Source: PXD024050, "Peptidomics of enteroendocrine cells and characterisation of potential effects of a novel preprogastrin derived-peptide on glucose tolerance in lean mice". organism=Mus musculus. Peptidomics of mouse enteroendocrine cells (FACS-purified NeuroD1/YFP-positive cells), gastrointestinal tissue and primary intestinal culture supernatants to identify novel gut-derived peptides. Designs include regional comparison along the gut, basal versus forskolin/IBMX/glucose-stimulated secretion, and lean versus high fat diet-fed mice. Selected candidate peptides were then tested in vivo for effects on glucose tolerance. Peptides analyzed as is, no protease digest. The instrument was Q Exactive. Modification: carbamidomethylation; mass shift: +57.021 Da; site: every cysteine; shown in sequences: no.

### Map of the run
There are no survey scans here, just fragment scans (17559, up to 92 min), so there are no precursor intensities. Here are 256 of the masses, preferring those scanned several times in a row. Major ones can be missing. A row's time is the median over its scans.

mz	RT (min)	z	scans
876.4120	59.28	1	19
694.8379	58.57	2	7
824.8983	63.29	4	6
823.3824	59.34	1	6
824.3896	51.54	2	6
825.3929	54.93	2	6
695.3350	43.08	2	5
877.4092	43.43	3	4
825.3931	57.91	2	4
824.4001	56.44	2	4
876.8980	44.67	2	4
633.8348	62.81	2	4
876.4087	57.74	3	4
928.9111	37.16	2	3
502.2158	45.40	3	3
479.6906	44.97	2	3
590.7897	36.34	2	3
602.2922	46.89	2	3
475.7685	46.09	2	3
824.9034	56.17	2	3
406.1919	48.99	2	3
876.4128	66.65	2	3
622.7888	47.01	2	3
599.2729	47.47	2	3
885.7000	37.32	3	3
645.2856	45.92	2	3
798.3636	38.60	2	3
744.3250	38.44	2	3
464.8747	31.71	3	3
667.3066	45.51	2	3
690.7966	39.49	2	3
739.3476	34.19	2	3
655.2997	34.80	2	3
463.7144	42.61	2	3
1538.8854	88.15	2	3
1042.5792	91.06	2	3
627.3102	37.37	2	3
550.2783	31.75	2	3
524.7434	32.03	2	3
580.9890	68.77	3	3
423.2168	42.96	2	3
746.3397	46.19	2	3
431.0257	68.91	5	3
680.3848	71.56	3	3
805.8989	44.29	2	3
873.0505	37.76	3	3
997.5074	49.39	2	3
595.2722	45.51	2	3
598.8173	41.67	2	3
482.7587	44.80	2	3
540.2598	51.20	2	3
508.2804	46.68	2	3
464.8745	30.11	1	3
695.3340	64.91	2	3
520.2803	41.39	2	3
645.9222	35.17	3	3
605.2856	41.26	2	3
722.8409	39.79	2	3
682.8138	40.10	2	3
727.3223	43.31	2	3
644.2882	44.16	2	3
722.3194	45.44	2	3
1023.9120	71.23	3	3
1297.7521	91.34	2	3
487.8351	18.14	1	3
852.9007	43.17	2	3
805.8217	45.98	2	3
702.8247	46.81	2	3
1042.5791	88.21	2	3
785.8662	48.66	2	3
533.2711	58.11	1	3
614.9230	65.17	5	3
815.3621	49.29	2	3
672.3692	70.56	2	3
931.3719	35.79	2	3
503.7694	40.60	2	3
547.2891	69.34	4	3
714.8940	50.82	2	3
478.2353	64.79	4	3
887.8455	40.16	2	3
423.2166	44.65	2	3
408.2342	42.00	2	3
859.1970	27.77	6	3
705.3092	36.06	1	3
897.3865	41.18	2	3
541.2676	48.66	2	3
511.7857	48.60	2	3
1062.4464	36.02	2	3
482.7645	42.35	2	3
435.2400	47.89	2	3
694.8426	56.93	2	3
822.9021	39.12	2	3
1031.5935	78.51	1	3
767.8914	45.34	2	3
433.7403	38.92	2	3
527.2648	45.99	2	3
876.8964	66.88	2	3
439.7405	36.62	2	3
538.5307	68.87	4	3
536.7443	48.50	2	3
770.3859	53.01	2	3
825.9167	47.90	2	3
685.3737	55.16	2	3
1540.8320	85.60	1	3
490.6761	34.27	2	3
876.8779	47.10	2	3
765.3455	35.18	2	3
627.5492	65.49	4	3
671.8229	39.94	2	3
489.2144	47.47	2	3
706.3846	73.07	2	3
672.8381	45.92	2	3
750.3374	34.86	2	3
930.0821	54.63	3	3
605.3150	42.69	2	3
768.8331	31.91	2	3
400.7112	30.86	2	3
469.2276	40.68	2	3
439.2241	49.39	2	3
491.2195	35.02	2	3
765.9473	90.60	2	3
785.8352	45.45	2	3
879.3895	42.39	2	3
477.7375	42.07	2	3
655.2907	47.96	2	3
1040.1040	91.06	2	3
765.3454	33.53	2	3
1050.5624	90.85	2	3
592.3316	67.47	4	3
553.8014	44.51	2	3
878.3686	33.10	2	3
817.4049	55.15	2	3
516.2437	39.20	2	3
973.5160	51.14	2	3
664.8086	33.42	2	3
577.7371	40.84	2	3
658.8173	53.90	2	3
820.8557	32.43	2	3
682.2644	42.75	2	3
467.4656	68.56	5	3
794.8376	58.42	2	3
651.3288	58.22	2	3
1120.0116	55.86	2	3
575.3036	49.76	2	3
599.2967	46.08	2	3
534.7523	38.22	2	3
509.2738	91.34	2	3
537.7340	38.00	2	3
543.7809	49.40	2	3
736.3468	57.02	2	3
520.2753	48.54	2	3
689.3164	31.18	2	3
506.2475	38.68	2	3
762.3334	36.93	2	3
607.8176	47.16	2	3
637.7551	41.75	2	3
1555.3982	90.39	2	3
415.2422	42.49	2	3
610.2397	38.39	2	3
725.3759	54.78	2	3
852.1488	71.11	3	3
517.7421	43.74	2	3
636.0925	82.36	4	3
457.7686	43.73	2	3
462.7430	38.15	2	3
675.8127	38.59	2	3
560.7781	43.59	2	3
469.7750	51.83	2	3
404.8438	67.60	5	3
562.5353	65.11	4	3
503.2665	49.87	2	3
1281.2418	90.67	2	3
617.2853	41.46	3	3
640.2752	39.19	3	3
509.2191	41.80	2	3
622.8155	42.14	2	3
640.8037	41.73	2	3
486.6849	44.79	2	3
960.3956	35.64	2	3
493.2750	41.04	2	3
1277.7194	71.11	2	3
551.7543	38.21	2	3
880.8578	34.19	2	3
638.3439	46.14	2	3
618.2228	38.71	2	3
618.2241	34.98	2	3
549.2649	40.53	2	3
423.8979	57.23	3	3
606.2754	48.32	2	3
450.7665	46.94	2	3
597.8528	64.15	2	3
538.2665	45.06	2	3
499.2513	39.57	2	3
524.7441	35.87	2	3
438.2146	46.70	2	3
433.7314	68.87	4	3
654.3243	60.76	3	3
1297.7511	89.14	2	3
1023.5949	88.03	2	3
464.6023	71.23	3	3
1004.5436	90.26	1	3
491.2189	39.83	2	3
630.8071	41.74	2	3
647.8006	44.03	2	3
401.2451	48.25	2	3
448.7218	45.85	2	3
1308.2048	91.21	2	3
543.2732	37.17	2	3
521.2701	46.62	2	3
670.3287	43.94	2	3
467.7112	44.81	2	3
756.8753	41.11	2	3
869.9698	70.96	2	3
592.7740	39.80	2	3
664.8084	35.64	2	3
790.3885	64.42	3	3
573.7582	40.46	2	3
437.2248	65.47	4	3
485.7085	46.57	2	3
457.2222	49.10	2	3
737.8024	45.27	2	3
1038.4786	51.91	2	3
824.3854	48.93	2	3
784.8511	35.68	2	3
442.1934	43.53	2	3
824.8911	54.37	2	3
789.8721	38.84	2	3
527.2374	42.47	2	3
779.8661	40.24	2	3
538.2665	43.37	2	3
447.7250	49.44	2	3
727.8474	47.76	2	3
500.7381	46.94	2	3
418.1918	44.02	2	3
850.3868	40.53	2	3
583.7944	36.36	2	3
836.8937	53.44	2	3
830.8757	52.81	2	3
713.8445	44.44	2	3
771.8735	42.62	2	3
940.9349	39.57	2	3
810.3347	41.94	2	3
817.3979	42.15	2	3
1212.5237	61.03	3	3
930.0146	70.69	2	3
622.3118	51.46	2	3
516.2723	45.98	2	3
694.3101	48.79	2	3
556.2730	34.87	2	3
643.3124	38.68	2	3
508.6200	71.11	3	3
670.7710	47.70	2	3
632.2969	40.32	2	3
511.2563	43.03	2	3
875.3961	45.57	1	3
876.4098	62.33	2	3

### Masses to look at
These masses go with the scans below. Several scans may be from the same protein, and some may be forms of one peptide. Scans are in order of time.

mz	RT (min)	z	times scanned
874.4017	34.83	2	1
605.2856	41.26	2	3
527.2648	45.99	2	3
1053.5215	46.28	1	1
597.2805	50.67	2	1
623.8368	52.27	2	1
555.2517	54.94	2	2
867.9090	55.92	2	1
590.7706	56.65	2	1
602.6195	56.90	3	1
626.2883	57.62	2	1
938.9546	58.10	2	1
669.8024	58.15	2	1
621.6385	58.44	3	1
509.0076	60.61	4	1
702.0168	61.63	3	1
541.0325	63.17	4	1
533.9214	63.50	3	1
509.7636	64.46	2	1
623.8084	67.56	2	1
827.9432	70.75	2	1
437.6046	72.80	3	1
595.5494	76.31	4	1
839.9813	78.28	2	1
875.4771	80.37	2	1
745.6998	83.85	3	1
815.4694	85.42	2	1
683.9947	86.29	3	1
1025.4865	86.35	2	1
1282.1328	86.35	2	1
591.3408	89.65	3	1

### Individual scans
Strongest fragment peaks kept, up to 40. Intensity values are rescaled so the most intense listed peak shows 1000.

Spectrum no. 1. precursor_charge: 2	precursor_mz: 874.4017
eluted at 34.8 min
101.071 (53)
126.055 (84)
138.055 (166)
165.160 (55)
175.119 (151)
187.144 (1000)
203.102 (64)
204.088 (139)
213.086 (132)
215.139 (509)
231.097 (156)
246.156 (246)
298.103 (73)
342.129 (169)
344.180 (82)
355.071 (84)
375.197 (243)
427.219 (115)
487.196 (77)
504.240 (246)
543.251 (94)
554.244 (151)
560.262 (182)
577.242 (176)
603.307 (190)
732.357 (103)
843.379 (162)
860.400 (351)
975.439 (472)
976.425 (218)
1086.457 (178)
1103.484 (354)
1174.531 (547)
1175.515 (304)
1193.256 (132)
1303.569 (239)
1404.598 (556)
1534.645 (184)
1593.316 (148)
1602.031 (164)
ID: TIETEAQDQEVEEAR
Match confidence: 99%
Close rivals: none close
From: Centrosomal protein of 170 kDa protein B (Cep170b, Q80U49)
What each peak is:
101.071	immonium Q
175.119	y1
187.144	a2
203.102	ET-CO internal
213.086	ET-H2O internal
215.139	b2
231.097	ET internal
246.156	y2
344.180	b3
375.197	y3
427.219	b4-H2O
504.240	y4
543.251	y9-H2O^2+
603.307	y5
732.357	y6
843.379	y7-NH3
860.400	y7
975.439	y8
1086.457	y9-NH3
1103.484	y9
1174.531	y10
1303.569	y11

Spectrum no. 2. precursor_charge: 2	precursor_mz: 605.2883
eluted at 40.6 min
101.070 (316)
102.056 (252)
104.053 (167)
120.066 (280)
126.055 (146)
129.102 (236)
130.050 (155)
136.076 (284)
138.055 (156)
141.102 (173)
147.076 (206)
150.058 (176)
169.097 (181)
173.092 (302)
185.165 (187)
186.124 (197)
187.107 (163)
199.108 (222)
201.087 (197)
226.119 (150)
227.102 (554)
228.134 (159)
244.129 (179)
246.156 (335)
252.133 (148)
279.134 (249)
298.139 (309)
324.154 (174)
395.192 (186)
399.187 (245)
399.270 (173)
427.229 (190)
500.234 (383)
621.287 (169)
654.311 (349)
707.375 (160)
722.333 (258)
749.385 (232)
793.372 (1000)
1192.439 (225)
ID: APTEPPEAPEAT
Match confidence: 90%
Close rivals: none close
From: Triokinase/FMN cyclase (Tkfc, Q8VC30)
What each peak is:
102.056	y1-H2O
120.066	y1
141.102	a2
169.097	b2
173.092	y2-H2O
252.133	b3-H2O
298.139	PEA internal
324.154	EPP internal
395.192	PPEA internal
399.187	b4
621.287	PPEAPE internal
722.333	b7
793.372	b8

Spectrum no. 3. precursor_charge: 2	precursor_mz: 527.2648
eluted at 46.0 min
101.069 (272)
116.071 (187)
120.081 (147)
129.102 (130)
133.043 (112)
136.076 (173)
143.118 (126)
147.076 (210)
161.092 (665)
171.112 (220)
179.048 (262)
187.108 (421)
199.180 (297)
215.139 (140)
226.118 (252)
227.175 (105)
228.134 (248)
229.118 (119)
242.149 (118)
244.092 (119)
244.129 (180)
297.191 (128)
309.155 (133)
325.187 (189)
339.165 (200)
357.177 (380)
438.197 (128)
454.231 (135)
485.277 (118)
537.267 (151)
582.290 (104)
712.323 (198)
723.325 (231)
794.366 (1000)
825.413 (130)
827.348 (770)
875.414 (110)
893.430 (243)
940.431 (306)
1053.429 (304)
ID: LDQPDPGAVAA
Match confidence: 99%
Close rivals: none close
From: Triokinase/FMN cyclase (Tkfc, Q8VC30)
What each peak is:
161.092	y2
226.118	PGA internal
228.134	GAV internal
229.118	b2
242.149	y3-H2O
325.187	PGAV internal
339.165	b3-H2O
357.177	b3
438.197	QPDP internal
454.231	b4
485.277	y6
537.267	PDPGAV internal
582.290	y7-H2O
723.325	b7
794.366	b8
825.413	y9
875.414	b9-H2O
893.430	b9
940.431	y10

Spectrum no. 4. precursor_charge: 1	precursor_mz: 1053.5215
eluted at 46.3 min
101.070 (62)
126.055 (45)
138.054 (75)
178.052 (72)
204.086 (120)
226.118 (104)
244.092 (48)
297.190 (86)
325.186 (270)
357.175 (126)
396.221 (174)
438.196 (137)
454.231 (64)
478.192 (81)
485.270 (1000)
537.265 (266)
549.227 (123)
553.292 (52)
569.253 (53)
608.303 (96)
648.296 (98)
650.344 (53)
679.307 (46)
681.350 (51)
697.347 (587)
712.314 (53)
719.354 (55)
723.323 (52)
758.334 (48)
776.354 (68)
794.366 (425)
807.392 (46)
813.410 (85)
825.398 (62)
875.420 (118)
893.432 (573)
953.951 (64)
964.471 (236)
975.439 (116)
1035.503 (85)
Same neutral mass as scan 3, at another charge and at about the same time. Recurring here: that scan's b3, b4, b7, b8, b9, y6 and y9.
ID: LDQPDPGAVAA
Match confidence: 99%
Close rivals: none close
From: Triokinase/FMN cyclase (Tkfc, Q8VC30)
What each peak is:
101.070	immonium Q
226.118	QP internal
244.092	DQ internal
325.186	PGAV internal
357.175	b3
396.221	PGAVA internal
438.196	QPDP internal
454.231	b4
485.270	y6
537.265	PDPGAV internal
569.253	b5
648.296	b6-H2O
697.347	y8
723.323	b7
776.354	b8-H2O
794.366	b8
807.392	y9-H2O
825.398	y9
875.420	b9-H2O
893.432	b9
964.471	b10
1035.503	precursor-H2O

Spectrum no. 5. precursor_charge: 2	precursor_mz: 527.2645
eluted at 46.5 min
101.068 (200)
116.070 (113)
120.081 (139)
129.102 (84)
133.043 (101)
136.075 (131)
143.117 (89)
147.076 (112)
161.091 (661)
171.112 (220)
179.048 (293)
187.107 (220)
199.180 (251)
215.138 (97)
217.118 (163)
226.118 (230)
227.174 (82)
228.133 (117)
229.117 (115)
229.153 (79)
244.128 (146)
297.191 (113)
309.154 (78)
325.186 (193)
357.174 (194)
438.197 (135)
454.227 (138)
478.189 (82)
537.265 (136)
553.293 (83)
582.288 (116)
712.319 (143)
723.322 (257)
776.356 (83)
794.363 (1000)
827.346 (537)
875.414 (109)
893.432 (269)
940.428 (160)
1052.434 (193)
Same neutral mass as scan 4, at another charge and at about the same time. Recurring here: that scan's b3, b4, b7, b8 and b9.
ID: LDQPDPGAVAA
Match confidence: 99%
Close rivals: none close
From: Triokinase/FMN cyclase (Tkfc, Q8VC30)
What each peak is:
143.117	AV-CO internal
161.091	y2
171.112	AV internal
226.118	QP internal
228.133	GAV internal
229.117	b2
325.186	PGAV internal
357.174	b3
438.197	QPDP internal
454.227	b4
537.265	PDPGAV internal
582.288	y7-H2O
723.322	b7
776.356	b8-H2O
794.363	b8
875.414	b9-H2O
893.432	b9
940.428	y10

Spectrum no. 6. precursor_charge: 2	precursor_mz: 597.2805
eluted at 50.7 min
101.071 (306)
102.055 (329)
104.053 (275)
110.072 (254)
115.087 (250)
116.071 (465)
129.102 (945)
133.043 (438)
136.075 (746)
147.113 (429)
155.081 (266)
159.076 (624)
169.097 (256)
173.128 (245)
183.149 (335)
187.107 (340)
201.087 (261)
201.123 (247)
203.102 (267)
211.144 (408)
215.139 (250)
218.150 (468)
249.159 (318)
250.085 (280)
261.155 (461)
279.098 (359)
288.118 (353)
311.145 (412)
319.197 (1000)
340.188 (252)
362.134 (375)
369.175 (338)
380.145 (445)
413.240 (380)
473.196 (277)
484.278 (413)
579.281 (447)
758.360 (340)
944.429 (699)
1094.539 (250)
ID: SAEAAAEATKNM
Match confidence: 60%
Close rivals: none close
From: Triokinase/FMN cyclase (Tkfc, Q8VC30), if the peptide is right
What each peak is:
102.055	immonium E
104.053	immonium M
159.076	b2
288.118	b3

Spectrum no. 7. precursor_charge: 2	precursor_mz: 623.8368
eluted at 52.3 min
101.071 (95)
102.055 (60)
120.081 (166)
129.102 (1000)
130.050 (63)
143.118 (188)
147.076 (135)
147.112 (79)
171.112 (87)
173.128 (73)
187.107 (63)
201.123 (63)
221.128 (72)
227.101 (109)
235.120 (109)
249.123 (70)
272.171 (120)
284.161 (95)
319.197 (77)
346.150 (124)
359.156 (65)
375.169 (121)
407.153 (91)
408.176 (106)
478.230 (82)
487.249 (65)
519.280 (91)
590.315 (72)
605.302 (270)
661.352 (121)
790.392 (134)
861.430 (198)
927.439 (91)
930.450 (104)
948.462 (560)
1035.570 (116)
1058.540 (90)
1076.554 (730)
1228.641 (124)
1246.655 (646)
ID: AVKSAEAAAEATK
Match confidence: 99%
Close rivals: none close
From: Triokinase/FMN cyclase (Tkfc, Q8VC30)
What each peak is:
102.055	immonium E
129.102	y1-H2O
143.118	a2
147.112	y1
171.112	b2
319.197	y3
359.156	SAEA internal
519.280	y5
590.315	y6
661.352	y7
790.392	y8
861.430	y9
930.450	y10-H2O
948.462	y10
1058.540	y11-H2O
1076.554	y11
1246.655	precursor

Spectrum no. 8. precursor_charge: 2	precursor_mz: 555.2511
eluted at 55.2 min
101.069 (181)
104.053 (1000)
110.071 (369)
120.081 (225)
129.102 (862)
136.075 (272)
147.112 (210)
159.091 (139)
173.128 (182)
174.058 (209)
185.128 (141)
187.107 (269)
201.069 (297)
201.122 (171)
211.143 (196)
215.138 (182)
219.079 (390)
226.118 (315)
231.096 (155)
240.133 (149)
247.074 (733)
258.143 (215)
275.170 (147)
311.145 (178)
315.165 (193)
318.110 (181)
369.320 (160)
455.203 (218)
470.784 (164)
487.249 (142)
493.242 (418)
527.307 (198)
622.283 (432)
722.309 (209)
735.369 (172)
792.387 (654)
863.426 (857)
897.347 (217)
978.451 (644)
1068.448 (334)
ID: MDAGLESMQK
Match confidence: 99%
Close rivals: none close
From: Triokinase/FMN cyclase (Tkfc, Q8VC30)
What each peak is:
104.053	immonium M
129.102	y1-H2O
147.112	y1
219.079	a2
247.074	b2
258.143	y2-NH3
275.170	y2
318.110	b3
493.242	y4
622.283	y5
735.369	y6
792.387	y7
863.426	y8
978.451	y9

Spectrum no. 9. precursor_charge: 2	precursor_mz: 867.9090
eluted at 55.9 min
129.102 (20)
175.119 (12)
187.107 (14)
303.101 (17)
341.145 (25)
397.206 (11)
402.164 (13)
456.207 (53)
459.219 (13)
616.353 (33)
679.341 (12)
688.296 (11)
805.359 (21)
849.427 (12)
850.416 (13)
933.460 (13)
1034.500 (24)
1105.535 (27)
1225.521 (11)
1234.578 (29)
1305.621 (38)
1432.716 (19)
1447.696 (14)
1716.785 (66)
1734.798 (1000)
ID: SAEAAAEATKNMEAGAGR
Match confidence: 90%
Close rivals: none close
From: Triokinase/FMN cyclase (Tkfc, Q8VC30)
What each peak is:
175.119	y1
341.145	b4-H2O
805.359	y8
933.460	y9
1034.500	y10
1105.535	y11
1234.578	y12
1305.621	y13
1447.696	y15
1734.798	precursor

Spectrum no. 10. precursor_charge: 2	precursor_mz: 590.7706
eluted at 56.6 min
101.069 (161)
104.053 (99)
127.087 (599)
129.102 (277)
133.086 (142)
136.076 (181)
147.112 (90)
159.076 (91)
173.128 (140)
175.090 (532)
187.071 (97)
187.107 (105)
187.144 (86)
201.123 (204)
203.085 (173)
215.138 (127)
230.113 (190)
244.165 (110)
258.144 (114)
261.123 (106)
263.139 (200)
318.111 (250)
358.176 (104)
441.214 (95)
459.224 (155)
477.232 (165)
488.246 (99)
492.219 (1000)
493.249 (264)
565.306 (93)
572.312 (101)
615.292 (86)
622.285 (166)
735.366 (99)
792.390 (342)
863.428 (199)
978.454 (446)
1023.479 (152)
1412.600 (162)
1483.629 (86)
Against scan 8, the neutral mass is about 71.04 Da heavier. The peaks in common include scan 8's y1, y5, y6, y7, y8 and y9. Shifted by that mass: scan 8's b2 to 318.111 (b3 here).
ID: AMDAGLESMQK
Match confidence: 99%
Close rivals: none close
From: Triokinase/FMN cyclase (Tkfc, Q8VC30)
What each peak is:
101.069	immonium Q
104.053	immonium M
129.102	y1-H2O
147.112	y1
175.090	a2
203.085	b2
258.144	y2-NH3
318.111	b3
622.285	y5
735.366	y6
792.390	y7
863.428	y8
978.454	y9

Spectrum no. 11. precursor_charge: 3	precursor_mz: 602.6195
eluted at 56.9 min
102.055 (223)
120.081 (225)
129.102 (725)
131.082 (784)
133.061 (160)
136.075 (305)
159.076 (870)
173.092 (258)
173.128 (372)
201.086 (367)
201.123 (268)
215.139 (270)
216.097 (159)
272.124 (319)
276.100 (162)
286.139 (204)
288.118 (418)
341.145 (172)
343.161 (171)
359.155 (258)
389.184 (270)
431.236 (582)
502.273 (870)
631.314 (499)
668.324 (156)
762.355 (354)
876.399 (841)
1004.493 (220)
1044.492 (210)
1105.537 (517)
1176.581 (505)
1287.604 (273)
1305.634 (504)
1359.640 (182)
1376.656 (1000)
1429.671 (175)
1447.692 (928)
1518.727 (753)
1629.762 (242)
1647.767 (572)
Relative to scan 9, the neutral mass is about 71.03 Da heavier. Shifted by that mass: that scan's y8 to 876.399 (y9 here), y9 to 1004.493 (y10 here), y10 to 1105.537 (y11 here), y11 to 1176.581 (y12 here), y13 to 1376.656 (y14 here).
ID: SAEAAAEATKNMEAGAGRA
Match confidence: 99%
Close rivals: none close
From: Triokinase/FMN cyclase (Tkfc, Q8VC30)
What each peak is:
102.055	immonium E
131.082	a2
159.076	b2
173.092	AT internal
201.086	AE internal
272.124	AEA internal
288.118	b3
341.145	b4-H2O
343.161	AEAA internal
359.155	b4
431.236	y5
502.273	y6
631.314	y7
762.355	y8
876.399	y9
1004.493	y10
1044.492	b11
1105.537	y11
1176.581	y12
1287.604	y13-H2O
1359.640	y14-NH3
1376.656	y14
1429.671	y15-H2O
1447.692	y15
1518.727	y16
1629.762	y17-H2O
1647.767	y17

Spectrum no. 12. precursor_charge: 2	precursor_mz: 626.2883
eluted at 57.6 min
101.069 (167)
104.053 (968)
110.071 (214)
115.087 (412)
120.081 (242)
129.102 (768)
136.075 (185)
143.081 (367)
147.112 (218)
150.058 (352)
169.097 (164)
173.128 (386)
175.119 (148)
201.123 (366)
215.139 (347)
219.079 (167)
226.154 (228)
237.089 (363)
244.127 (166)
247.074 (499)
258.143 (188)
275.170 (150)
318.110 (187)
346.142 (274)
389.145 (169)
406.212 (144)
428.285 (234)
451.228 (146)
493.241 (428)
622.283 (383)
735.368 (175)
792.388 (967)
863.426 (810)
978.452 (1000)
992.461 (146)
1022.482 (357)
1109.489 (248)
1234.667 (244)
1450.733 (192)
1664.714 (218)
Against scan 10, the neutral mass is about 71.04 Da heavier. The peaks in common include that scan's y1, y5, y6, y7, y8 and y9. Moved by the same mass: scan 10's b3 to 389.145 (b4 here).
ID: AAMDAGLESMQK
Match confidence: 99%
Close rivals: none close
From: Triokinase/FMN cyclase (Tkfc, Q8VC30)
What each peak is:
104.053	immonium M
115.087	a2
129.102	y1-H2O
143.081	b2
147.112	y1
219.079	SM internal
247.074	MD internal
258.143	y2-NH3
275.170	y2
318.110	AMD internal
389.145	b4
406.212	y3
493.241	y4
622.283	y5
735.368	y6
792.388	y7
863.426	y8
978.452	y9
1109.489	y10

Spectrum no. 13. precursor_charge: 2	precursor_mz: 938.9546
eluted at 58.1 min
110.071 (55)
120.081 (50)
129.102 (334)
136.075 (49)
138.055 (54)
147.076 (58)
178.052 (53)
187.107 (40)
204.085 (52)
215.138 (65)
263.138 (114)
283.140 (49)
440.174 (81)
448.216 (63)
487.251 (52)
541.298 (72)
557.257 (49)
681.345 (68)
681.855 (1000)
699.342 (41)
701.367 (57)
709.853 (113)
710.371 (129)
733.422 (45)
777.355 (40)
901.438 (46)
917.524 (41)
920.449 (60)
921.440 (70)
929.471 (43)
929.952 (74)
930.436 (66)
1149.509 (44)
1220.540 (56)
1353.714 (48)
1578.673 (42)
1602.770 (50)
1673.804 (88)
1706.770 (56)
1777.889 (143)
Against scan 7, the neutral mass is about 630.24 Da heavier. Shifted by that mass: scan 7's y1 to 777.355 (y8 here), y5 to 1149.509 (y12 here), y6 to 1220.540 (y13 here), y10 to 1578.673 (y17 here), y11 to 1706.770 (y18 here).
ID: AVKSAEAAAEATKNMEAGAG
Match confidence: 90%
Close rivals: none close
From: Triokinase/FMN cyclase (Tkfc, Q8VC30)
What each peak is:
147.076	y2
710.371	b8-H2O
777.355	y8
901.438	b19^2+
929.952	precursor-H2O^2+
930.436	precursor-NH3^2+
1149.509	y12
1220.540	y13
1578.673	y17
1602.770	b16
1673.804	b17
1706.770	y18

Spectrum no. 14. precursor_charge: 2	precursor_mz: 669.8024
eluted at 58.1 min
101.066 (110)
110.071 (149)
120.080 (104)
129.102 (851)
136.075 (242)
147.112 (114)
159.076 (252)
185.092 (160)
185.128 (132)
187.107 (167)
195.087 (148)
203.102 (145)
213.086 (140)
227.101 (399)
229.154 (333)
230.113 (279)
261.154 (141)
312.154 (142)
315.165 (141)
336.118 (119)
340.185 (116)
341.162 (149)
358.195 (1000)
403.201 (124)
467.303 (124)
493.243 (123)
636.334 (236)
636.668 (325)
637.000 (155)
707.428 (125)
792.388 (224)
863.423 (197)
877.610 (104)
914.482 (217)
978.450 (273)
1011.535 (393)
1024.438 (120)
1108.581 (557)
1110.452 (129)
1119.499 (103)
Relative to scan 12, the neutral mass is about 87.03 Da heavier. The peaks in common include that scan's y1, y4, y7, y8 and y9. Shifted by that mass: that scan's b2 to 230.113 (b3 here).
ID: SAAMDAGLESMQK
Match confidence: 99%
Close rivals: none close
From: Triokinase/FMN cyclase (Tkfc, Q8VC30)
What each peak is:
129.102	y1-H2O
147.112	y1
159.076	b2
230.113	b3
493.243	y4
792.388	y7
863.423	y8
978.450	y9

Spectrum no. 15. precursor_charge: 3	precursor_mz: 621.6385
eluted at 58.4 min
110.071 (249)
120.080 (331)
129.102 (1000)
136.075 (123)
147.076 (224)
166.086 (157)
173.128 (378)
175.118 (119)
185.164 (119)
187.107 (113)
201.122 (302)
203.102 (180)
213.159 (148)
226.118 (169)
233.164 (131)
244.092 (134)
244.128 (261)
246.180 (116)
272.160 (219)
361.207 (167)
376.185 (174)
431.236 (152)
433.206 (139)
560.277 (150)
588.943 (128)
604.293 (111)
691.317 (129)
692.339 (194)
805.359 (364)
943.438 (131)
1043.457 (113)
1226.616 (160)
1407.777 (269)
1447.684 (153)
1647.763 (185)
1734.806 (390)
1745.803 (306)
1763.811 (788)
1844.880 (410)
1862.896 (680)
Compared with scan 9, the neutral mass is about 128.09 Da heavier. Recurring here: scan 9's y1, y8 and y15.
ID: KSAEAAAEATKNMEAGAGR
Match confidence: 99%
Close rivals: none close
From: Triokinase/FMN cyclase (Tkfc, Q8VC30)
What each peak is:
175.118	y1
244.128	b5^2+
431.236	y5
560.277	y6
691.317	y7
805.359	y8
1447.684	y15
1647.763	y17
1734.806	y18
1862.896	precursor

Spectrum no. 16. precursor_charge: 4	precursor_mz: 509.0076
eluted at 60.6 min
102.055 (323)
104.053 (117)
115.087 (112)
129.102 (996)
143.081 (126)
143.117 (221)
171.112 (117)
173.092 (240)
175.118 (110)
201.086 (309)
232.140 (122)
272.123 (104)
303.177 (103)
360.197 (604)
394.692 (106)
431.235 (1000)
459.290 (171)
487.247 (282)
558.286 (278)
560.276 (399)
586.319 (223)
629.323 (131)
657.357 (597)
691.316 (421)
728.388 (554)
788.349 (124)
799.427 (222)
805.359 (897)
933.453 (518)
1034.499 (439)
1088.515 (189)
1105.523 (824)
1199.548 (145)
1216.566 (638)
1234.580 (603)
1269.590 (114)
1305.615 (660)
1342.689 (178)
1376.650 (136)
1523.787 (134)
Against scan 13, the neutral mass is about 156.11 Da heavier. Shifted by that mass: scan 13's y2 to 303.177 (y3 here), y8 to 933.453 (y9 here), y12 to 1305.615 (y13 here), y13 to 1376.650 (y14 here).
ID: AVKSAEAAAEATKNMEAGAGR
Match confidence: 99%
Close rivals: none close
From: Triokinase/FMN cyclase (Tkfc, Q8VC30)
What each peak is:
102.055	immonium E
104.053	immonium M
115.087	AA-CO internal
143.081	AA internal
143.117	a2
171.112	b2
173.092	AT internal
175.118	y1
201.086	AE internal
232.140	y2
272.123	AEA internal
303.177	y3
360.197	y4
431.235	y5
560.276	y6
586.319	b6
657.357	b7
691.316	y7
728.388	b8
799.427	b9
805.359	y8
933.453	y9
1034.499	y10
1088.515	y11-NH3
1216.566	y12-H2O
1234.580	y12
1305.615	y13
1342.689	b14
1376.650	y14

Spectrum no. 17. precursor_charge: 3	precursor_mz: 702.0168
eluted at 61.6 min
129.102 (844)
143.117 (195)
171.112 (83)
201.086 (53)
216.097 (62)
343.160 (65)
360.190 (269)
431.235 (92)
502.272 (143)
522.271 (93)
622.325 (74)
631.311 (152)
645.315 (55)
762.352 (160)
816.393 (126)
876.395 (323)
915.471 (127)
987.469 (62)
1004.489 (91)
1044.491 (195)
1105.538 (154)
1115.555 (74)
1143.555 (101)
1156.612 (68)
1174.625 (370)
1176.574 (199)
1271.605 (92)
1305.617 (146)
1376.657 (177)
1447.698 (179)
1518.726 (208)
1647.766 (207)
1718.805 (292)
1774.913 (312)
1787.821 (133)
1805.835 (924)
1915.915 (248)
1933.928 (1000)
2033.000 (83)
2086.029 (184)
Compared with scan 16, the neutral mass is about 71.03 Da heavier. Shared peaks include that scan's b2. Shifted by that mass: that scan's y4 to 431.235 (y5 here), y5 to 502.272 (y6 here), y6 to 631.311 (y7 here), y7 to 762.352 (y8 here), y8 to 876.395 (y9 here).
ID: AVKSAEAAAEATKNMEAGAGRA
Match confidence: 99%
Close rivals: none close
From: Triokinase/FMN cyclase (Tkfc, Q8VC30)
What each peak is:
143.117	a2
171.112	b2
201.086	AE internal
343.160	AEAA internal
431.235	y5
502.272	y6
631.311	y7
645.315	y20^3+
762.352	y8
876.395	y9
987.469	y10-NH3
1004.489	y10
1105.538	y11
1176.574	y12
1305.617	y13
1376.657	y14
1447.698	y15
1518.726	y16
1647.766	y17
1718.805	y18
1787.821	y19-H2O
1805.835	y19
1915.915	y20-H2O
1933.928	y20
2033.000	y21

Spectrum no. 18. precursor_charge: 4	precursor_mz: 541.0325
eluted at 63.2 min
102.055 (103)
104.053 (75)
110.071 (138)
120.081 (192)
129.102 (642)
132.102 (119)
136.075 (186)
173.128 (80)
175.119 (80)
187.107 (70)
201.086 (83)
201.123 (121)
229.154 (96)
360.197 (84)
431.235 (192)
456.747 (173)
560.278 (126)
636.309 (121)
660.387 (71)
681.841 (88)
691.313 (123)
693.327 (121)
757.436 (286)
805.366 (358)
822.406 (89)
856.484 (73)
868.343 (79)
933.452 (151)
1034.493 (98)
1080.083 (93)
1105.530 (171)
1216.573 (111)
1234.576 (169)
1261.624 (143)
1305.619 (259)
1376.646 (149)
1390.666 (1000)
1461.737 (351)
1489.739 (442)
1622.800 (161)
Relative to scan 16, the neutral mass is about 128.10 Da heavier. The peaks in common include that scan's y6, y7, y8, y9, y10, y12, y13 and y14. Moved by the same mass: that scan's b8 to 856.484 (b9 here).
ID: KAVKSAEAAAEATKNMEAGAGR
Match confidence: 99%
Close rivals: none close
From: Triokinase/FMN cyclase (Tkfc, Q8VC30)
What each peak is:
102.055	immonium E
104.053	immonium M
175.119	y1
360.197	y4
431.235	y5
560.278	y6
691.313	y7
805.366	y8
856.484	b9
933.452	y9
1034.493	y10
1105.530	y11
1216.573	y12-H2O
1234.576	y12
1305.619	y13
1376.646	y14

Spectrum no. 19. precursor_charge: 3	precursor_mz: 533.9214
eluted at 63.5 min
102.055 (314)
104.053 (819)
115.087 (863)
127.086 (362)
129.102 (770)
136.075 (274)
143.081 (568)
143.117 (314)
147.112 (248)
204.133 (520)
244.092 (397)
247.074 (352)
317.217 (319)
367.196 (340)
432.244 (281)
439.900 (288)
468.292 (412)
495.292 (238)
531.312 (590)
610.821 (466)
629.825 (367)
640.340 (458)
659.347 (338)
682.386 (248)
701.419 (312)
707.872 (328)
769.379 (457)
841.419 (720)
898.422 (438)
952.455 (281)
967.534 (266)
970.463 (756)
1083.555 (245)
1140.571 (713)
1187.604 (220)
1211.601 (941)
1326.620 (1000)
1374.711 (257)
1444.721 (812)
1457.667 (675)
Relative to scan 12, the neutral mass is about 348.18 Da heavier. Recurring here: scan 12's b2 and y1. Shifted by that mass: scan 12's y4 to 841.419 (y7 here), y5 to 970.463 (y8 here), y6 to 1083.555 (y9 here), y7 to 1140.571 (y10 here), y8 to 1211.601 (y11 here).
ID: AAMDAGLESMQKYGK
Match confidence: 99%
Close rivals: none close
From: Triokinase/FMN cyclase (Tkfc, Q8VC30)
What each peak is:
102.055	immonium E
104.053	immonium M
115.087	a2
129.102	y1-H2O
136.075	immonium Y
143.081	b2
147.112	y1
204.133	y2
244.092	DAG internal
247.074	MD internal
367.196	y3
495.292	y4
841.419	y7
952.455	y8-H2O
970.463	y8
1083.555	y9
1140.571	y10
1211.601	y11
1326.620	y12
1457.667	y13

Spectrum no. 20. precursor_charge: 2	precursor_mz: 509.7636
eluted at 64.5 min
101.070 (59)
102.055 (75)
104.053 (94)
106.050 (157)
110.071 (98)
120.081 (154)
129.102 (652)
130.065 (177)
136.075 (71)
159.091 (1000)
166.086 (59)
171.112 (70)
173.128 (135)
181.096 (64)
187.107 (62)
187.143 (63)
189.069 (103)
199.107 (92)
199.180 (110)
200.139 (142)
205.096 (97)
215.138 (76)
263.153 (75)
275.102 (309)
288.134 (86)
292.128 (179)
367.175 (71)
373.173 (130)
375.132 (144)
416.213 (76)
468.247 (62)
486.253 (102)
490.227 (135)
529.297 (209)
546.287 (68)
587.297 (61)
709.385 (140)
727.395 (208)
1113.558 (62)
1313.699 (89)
ID: AKTDLPTWS
Match confidence: 90%
Close rivals: none close
From: Triokinase/FMN cyclase (Tkfc, Q8VC30)
What each peak is:
106.050	y1
159.091	immonium W
200.139	b2
292.128	y2
416.213	b4
490.227	y4
529.297	b5
709.385	b7-H2O
727.395	b7

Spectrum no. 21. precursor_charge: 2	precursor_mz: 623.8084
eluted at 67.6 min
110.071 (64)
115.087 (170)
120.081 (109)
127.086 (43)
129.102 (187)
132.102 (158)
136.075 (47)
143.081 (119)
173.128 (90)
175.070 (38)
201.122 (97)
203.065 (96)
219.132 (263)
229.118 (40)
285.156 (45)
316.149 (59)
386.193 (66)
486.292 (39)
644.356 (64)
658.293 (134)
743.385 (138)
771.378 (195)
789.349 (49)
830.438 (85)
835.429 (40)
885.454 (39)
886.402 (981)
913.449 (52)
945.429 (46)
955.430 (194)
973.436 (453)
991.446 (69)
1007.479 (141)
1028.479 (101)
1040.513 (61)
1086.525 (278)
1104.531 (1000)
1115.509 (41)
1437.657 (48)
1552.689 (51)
ID: AAPGDRTMLDSL
Match confidence: 99%
Close rivals: none close
From: Triokinase/FMN cyclase (Tkfc, Q8VC30)
What each peak is:
115.087	a2
132.102	y1
143.081	b2
175.070	DS-CO internal
201.122	y2-H2O
203.065	DS internal
219.132	y2
229.118	LD internal
316.149	y3-H2O
658.293	PGDRTM internal
835.429	y7
885.454	a9
913.449	b9
1007.479	y9
1028.479	b10
1086.525	y10-H2O
1104.531	y10
1115.509	b11

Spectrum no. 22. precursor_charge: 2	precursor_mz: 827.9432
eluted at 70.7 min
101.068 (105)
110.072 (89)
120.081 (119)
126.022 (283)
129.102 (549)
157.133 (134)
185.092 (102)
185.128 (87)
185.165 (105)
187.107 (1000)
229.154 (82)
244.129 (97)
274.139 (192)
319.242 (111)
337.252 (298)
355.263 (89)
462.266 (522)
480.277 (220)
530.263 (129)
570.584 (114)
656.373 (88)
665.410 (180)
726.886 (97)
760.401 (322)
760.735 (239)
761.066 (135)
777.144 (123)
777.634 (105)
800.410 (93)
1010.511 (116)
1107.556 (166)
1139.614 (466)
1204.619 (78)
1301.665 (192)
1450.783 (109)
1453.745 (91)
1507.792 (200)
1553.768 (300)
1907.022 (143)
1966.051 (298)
ID: AIQGWLKEGPSLTSPA
Match confidence: 60%
Close rivals: none close
From: Triokinase/FMN cyclase (Tkfc, Q8VC30), if the peptide is right
What each peak is:
157.133	a2
185.128	b2
187.107	y2
274.139	y3
726.886	y14-H2O^2+
1450.783	b14-H2O
1453.745	y14-NH3

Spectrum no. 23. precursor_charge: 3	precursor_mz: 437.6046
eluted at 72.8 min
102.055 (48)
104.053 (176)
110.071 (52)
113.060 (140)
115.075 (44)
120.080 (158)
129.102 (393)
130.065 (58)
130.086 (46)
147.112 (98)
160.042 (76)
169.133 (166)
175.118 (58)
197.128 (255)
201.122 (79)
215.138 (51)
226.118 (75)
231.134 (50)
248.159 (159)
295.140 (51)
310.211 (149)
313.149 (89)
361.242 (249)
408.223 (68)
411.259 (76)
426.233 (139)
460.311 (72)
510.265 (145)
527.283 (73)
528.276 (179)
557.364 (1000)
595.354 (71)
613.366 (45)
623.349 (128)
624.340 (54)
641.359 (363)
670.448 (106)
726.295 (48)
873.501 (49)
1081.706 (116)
ID: KSPGASLLPVLTK
Match confidence: 99%
Close rivals: none close
From: Triokinase/FMN cyclase (Tkfc, Q8VC30)
What each peak is:
129.102	y1-H2O
130.086	y1-NH3
147.112	y1
169.133	PV-CO internal
197.128	PV internal
201.122	SL internal
215.138	LT internal
226.118	PGA internal
231.134	y2-NH3
248.159	y2
310.211	LPV internal
313.149	SPGA internal
361.242	y3
411.259	SLLP internal
426.233	PGASL internal
460.311	y4
510.265	b6-H2O
528.276	b6
557.364	y5
613.366	a7
623.349	b7-H2O
641.359	b7
670.448	y6

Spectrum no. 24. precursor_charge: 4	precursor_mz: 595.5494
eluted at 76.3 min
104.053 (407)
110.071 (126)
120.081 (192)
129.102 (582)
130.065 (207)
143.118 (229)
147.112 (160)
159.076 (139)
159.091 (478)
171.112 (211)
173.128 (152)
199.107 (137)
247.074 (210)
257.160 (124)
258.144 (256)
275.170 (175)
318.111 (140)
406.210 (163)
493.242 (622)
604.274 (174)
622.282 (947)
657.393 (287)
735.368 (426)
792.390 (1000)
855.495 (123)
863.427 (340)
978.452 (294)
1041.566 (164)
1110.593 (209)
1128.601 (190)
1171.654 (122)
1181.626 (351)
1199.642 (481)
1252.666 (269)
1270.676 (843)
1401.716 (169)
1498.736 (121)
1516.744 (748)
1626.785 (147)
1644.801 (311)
Against scan 14, this peptide measures about 1040.58 Da heavier. Recurring here: that scan's y1, y4, y7, y8 and y9. Moved by the same mass: scan 14's b2 to 1199.642 (b11 here), b3 to 1270.676 (b12 here).
ID: KAKTDLPTWSAAMDAGLESMQK
Match confidence: 99%
Close rivals: none close
From: Triokinase/FMN cyclase (Tkfc, Q8VC30)
What each peak is:
104.053	immonium M
129.102	y1-H2O
143.118	GL-CO internal
147.112	y1
159.076	SA internal
159.091	immonium W
171.112	GL internal
199.107	PT internal
247.074	MD internal
257.160	y2-H2O
258.144	y2-NH3
275.170	y2
318.111	AMD internal
406.210	y3
493.242	y4
604.274	y5-H2O
622.282	y5
657.393	b6
735.368	y6
792.390	y7
855.495	b8
863.427	y8
978.452	y9
1041.566	b9
1110.593	b10-H2O
1128.601	b10
1181.626	b11-H2O
1199.642	b11
1252.666	b12-H2O
1270.676	b12
1401.716	b13
1498.736	b14-H2O
1516.744	b14
1626.785	b16-H2O
1644.801	b16

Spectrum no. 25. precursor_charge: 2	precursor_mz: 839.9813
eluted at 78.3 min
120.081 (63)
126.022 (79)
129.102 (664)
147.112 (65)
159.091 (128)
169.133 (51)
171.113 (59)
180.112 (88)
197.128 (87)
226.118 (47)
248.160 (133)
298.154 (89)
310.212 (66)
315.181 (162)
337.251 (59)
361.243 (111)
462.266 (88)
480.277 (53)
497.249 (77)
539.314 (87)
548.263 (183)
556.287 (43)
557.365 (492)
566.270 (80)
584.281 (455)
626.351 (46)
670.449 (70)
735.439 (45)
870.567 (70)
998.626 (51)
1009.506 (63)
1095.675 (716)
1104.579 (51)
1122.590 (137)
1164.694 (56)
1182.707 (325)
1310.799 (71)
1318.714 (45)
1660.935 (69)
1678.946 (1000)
Against scan 23, this peptide measures about 368.16 Da heavier. Shared peaks include scan 23's y1, y2, y3, y5 and y6. Shifted by that mass: scan 23's b7 to 1009.506 (b10 here).
ID: [Gln->pyro-Glu]-QAWKSPGASLLPVLTK
Match confidence: 99%
Close rivals: none close
From: Triokinase/FMN cyclase (Tkfc, Q8VC30)
What each peak is:
129.102	y1-H2O
147.112	y1
159.091	immonium W
169.133	PV-CO internal
197.128	PV internal
226.118	PGA internal
248.160	y2
310.212	LPV internal
315.181	WK internal
361.243	y3
497.249	b4
539.314	PGASLL internal
556.287	a5
557.365	y5
566.270	b5-H2O
584.281	b5
670.449	y6
870.567	y8
998.626	y10
1009.506	b10
1095.675	y11
1104.579	b11-H2O
1122.590	b11
1164.694	y12-H2O
1182.707	y12
1310.799	y13
1318.714	b13
1678.946	precursor

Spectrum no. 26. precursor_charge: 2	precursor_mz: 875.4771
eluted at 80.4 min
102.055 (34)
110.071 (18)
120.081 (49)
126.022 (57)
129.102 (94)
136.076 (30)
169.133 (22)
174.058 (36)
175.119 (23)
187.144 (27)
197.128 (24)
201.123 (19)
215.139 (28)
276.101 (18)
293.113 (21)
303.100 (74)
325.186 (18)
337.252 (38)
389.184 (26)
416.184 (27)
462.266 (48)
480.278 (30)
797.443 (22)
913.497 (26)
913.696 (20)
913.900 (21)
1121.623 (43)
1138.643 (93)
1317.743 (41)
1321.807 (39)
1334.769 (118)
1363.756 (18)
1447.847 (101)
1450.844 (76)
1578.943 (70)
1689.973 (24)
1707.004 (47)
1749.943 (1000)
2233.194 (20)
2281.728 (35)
ID: [Acetyl]-MEIPVPVQPSWLRR
Match confidence: 90%
Close rivals: none close
From: Heat shock protein beta-6 (Hspb6, Q5EBG6)
What each peak is:
102.055	immonium E
174.058	b1
175.119	y1
303.100	b2
325.186	PVQ internal
416.184	b3
797.443	y6-NH3
1121.623	y9-NH3
1138.643	y9
1317.743	y11-NH3
1334.769	y11
1447.847	y12
1749.943	precursor

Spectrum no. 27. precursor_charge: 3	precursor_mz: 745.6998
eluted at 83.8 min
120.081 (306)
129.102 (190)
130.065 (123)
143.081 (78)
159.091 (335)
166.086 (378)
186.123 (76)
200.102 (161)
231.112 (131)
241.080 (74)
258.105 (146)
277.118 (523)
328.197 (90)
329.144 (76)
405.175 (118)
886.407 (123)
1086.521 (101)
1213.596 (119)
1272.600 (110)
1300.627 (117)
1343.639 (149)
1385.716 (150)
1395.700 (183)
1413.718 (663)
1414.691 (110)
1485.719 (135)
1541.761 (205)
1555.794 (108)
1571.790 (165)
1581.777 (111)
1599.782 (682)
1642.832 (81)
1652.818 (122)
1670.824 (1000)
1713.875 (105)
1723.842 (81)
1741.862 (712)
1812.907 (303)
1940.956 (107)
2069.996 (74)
ID: GKAAPGDRTMLDSLWAAAQEF
Match confidence: 99%
Close rivals: none close
From: Triokinase/FMN cyclase (Tkfc, Q8VC30)
What each peak is:
120.081	b3-H2O^2+
143.081	AA internal
159.091	immonium W
166.086	y1
186.123	b2
200.102	AQ internal
258.105	QE internal
277.118	y2-H2O
328.197	b4
329.144	AQE internal
405.175	y3-H2O
1213.596	b12
1300.627	b13
1385.716	a14
1395.700	b14-H2O
1413.718	b14
1571.790	a15
1581.777	b15-H2O
1599.782	b15
1642.832	a16
1652.818	b16-H2O
1670.824	b16
1713.875	a17
1723.842	b17-H2O
1741.862	b17
1812.907	b18
1940.956	b19
2069.996	b20

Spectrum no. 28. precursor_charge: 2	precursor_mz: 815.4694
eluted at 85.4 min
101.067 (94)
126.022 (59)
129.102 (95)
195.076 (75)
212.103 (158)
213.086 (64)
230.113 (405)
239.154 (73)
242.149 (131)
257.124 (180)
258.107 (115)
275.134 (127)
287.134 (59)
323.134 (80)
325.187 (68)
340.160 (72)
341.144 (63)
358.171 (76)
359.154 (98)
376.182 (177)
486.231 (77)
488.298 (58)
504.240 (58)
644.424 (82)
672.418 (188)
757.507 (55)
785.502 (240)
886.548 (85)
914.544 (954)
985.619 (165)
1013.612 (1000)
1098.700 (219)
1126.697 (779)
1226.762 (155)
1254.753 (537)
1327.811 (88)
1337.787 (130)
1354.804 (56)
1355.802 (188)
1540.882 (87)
ID: AIFRAILEVLQTQGA
Match confidence: 99%
Close rivals: none close
From: Triokinase/FMN cyclase (Tkfc, Q8VC30)
What each peak is:
212.103	QT-H2O internal
230.113	QT internal
242.149	LQ internal
257.124	y3-H2O
258.107	y3-NH3
275.134	y3
287.134	TQG internal
358.171	y4-H2O
359.154	y4-NH3
376.182	y4
486.231	y5-H2O
488.298	b4
504.240	y5
644.424	a6
672.418	b6
757.507	a7
785.502	b7
886.548	a8
914.544	b8
985.619	a9
1013.612	b9
1098.700	a10
1126.697	b10
1226.762	a11
1254.753	b11
1327.811	a12
1337.787	b12-H2O
1355.802	b12
1540.882	b14

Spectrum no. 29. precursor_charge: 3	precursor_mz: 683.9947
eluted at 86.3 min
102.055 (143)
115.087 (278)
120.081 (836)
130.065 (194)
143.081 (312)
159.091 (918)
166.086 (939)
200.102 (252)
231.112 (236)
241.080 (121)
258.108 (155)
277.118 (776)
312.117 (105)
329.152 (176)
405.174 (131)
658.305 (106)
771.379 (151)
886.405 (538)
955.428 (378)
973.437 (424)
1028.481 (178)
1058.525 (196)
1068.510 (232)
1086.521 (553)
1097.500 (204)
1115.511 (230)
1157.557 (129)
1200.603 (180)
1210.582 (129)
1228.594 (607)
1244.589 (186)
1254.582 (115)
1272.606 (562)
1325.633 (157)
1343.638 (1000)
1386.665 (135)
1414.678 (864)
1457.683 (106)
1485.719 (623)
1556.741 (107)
Against scan 27, the neutral mass is about 185.12 Da lighter. The peaks in common include that scan's y1. Shifted by that mass: scan 27's b4 to 143.081 (b2 here), b12 to 1028.481 (b10 here), b13 to 1115.511 (b11 here), b14 to 1228.594 (b12 here), b15 to 1414.678 (b13 here).
ID: AAPGDRTMLDSLWAAAQEF
Match confidence: 90%
Close rivals: none close
From: Triokinase/FMN cyclase (Tkfc, Q8VC30)
What each peak is:
102.055	immonium E
115.087	a2
120.081	immonium F
143.081	b2
159.091	immonium W
166.086	y1
200.102	AQ internal
258.108	QE internal
277.118	y2-H2O
405.174	y3-H2O
1028.481	b10
1097.500	b11-H2O
1115.511	b11
1200.603	a12
1210.582	b12-H2O
1228.594	b12
1414.678	b13
1485.719	b14
1556.741	b15

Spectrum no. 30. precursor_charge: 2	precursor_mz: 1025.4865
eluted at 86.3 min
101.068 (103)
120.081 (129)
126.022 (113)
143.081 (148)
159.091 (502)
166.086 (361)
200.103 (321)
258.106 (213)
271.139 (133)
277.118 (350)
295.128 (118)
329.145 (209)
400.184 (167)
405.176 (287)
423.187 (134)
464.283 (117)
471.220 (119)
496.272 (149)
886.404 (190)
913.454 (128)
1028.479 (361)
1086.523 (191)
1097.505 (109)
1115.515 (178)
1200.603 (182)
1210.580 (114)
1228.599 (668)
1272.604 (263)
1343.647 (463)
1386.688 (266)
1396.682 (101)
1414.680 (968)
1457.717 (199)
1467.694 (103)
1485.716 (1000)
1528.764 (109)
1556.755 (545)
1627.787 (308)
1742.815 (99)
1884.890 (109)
The same neutral mass as scan 29, in a different charge state and at about the same time. Recurring here: that scan's b2, b10, b11, b12, b13, b14, b15 and y1.
ID: AAPGDRTMLDSLWAAAQEF
Match confidence: 99%
Close rivals: none close
From: Triokinase/FMN cyclase (Tkfc, Q8VC30)
What each peak is:
120.081	immonium F
143.081	b2
159.091	immonium W
166.086	y1
200.103	AQ internal
258.106	QE internal
271.139	AAQ internal
277.118	y2-H2O
295.128	y2
329.145	AQE internal
400.184	AAQE internal
405.176	y3-H2O
423.187	y3
913.454	b9
1028.479	b10
1097.505	b11-H2O
1115.515	b11
1200.603	a12
1210.580	b12-H2O
1228.599	b12
1386.688	a13
1414.680	b13
1457.717	a14
1467.694	b14-H2O
1485.716	b14
1528.764	a15
1556.755	b15
1627.787	b16
1884.890	b18

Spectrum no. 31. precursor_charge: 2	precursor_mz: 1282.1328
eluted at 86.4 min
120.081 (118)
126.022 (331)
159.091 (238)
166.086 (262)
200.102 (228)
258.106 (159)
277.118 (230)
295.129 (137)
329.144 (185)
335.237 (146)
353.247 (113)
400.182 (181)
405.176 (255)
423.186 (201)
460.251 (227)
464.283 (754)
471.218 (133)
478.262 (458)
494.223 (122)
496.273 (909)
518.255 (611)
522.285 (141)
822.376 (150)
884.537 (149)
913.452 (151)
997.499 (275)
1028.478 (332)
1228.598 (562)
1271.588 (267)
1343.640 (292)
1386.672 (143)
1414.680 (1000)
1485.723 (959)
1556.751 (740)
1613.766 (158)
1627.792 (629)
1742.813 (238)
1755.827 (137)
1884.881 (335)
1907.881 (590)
Against scan 29, this peptide measures about 513.29 Da heavier. Recurring here: that scan's b10, b12, b13, b14 and b15.
ID: AAPGDRTMLDSLWAAAQEFQAWK
Match confidence: 90%
Close rivals: none close
From: Triokinase/FMN cyclase (Tkfc, Q8VC30)
What each peak is:
120.081	immonium F
159.091	immonium W
329.144	AQE internal
400.182	AAQE internal
405.176	QEF internal
913.452	b9
1028.478	b10
1228.598	b12
1414.680	b13
1485.723	b14
1556.751	b15
1627.792	b16
1755.827	b17
1884.881	b18

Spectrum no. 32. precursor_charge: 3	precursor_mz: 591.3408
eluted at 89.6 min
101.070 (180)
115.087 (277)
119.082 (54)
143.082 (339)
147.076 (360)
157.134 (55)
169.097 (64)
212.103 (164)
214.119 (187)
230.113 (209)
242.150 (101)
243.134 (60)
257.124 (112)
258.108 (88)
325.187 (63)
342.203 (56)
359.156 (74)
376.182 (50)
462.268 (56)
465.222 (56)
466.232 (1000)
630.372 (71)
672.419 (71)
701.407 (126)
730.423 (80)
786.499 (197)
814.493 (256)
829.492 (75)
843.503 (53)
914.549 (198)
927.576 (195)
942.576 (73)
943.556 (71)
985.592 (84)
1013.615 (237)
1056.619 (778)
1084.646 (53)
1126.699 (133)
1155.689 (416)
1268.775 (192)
Compared with scan 28, this peptide measures about 142.08 Da heavier. Shared peaks include that scan's y4. Shifted by that mass: scan 28's b4 to 630.372 (b6 here), b6 to 814.493 (b8 here), b7 to 927.576 (b9 here), b8 to 1056.619 (b10 here), b9 to 1155.689 (b11 here).
ID: AAAIFRAILEVLQTQGA
Match confidence: 99%
Close rivals: none close
From: Triokinase/FMN cyclase (Tkfc, Q8VC30)
What each peak is:
101.070	immonium Q
115.087	a2
143.082	b2
147.076	y2
212.103	QT-H2O internal
214.119	b3
230.113	QT internal
242.150	LQ internal
243.134	LE internal
257.124	y3-H2O
258.108	y3-NH3
342.203	b7-H2O^2+
359.156	y4-NH3
376.182	y4
630.372	b6
701.407	b7
786.499	a8
814.493	b8
927.576	b9
1056.619	b10
1155.689	b11
1268.775	b12

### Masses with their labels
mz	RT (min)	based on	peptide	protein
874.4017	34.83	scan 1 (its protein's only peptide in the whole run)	TIETEAQDQEVEEAR	Cep170b (rests on one peptide)
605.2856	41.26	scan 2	APTEPPEAPEAT	Tkfc
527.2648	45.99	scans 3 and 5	LDQPDPGAVAA	Tkfc
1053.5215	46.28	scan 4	LDQPDPGAVAA	Tkfc
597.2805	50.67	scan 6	SAEAAAEATKNM (uncertain)	Tkfc, if the peptide is right
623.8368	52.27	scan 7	AVKSAEAAAEATK	Tkfc
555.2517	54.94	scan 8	MDAGLESMQK	Tkfc
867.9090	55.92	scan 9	SAEAAAEATKNMEAGAGR	Tkfc
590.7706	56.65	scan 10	AMDAGLESMQK	Tkfc
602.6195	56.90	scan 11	SAEAAAEATKNMEAGAGRA	Tkfc
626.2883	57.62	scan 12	AAMDAGLESMQK	Tkfc
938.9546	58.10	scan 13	AVKSAEAAAEATKNMEAGAG	Tkfc
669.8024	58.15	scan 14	SAAMDAGLESMQK	Tkfc
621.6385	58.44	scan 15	KSAEAAAEATKNMEAGAGR	Tkfc
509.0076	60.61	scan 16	AVKSAEAAAEATKNMEAGAGR	Tkfc
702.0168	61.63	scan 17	AVKSAEAAAEATKNMEAGAGRA	Tkfc
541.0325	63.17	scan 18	KAVKSAEAAAEATKNMEAGAGR	Tkfc
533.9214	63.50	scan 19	AAMDAGLESMQKYGK	Tkfc
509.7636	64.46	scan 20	AKTDLPTWS	Tkfc
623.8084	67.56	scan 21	AAPGDRTMLDSL	Tkfc
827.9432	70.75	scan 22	AIQGWLKEGPSLTSPA (uncertain)	Tkfc, if the peptide is right
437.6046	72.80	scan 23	KSPGASLLPVLTK	Tkfc
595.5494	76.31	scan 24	KAKTDLPTWSAAMDAGLESMQK	Tkfc
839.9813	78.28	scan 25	[Gln->pyro-Glu]-QAWKSPGASLLPVLTK	Tkfc
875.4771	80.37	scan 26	[Acetyl]-MEIPVPVQPSWLRR	Hspb6
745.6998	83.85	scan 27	GKAAPGDRTMLDSLWAAAQEF	Tkfc
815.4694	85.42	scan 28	AIFRAILEVLQTQGA	Tkfc
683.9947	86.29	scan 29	AAPGDRTMLDSLWAAAQEF	Tkfc
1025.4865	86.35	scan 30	AAPGDRTMLDSLWAAAQEF	Tkfc
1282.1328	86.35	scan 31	AAPGDRTMLDSLWAAAQEFQAWK	Tkfc
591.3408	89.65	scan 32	AAAIFRAILEVLQTQGA	Tkfc

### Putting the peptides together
- Scans 2, 3, 4, 5, 7, 8, 9, 10, 11, 12, 13, 14, 15, 16, 17, 18, 19, 20, 21, 23, 24, 25, 27, 28, 29, 30, 31 and 32: 25 peptides of Triokinase/FMN cyclase (Tkfc, Q8VC30). These scans cover residues 353-364, 463-544 and 552-578 of its 578 residues. Scans 6 and 22 may belong here too.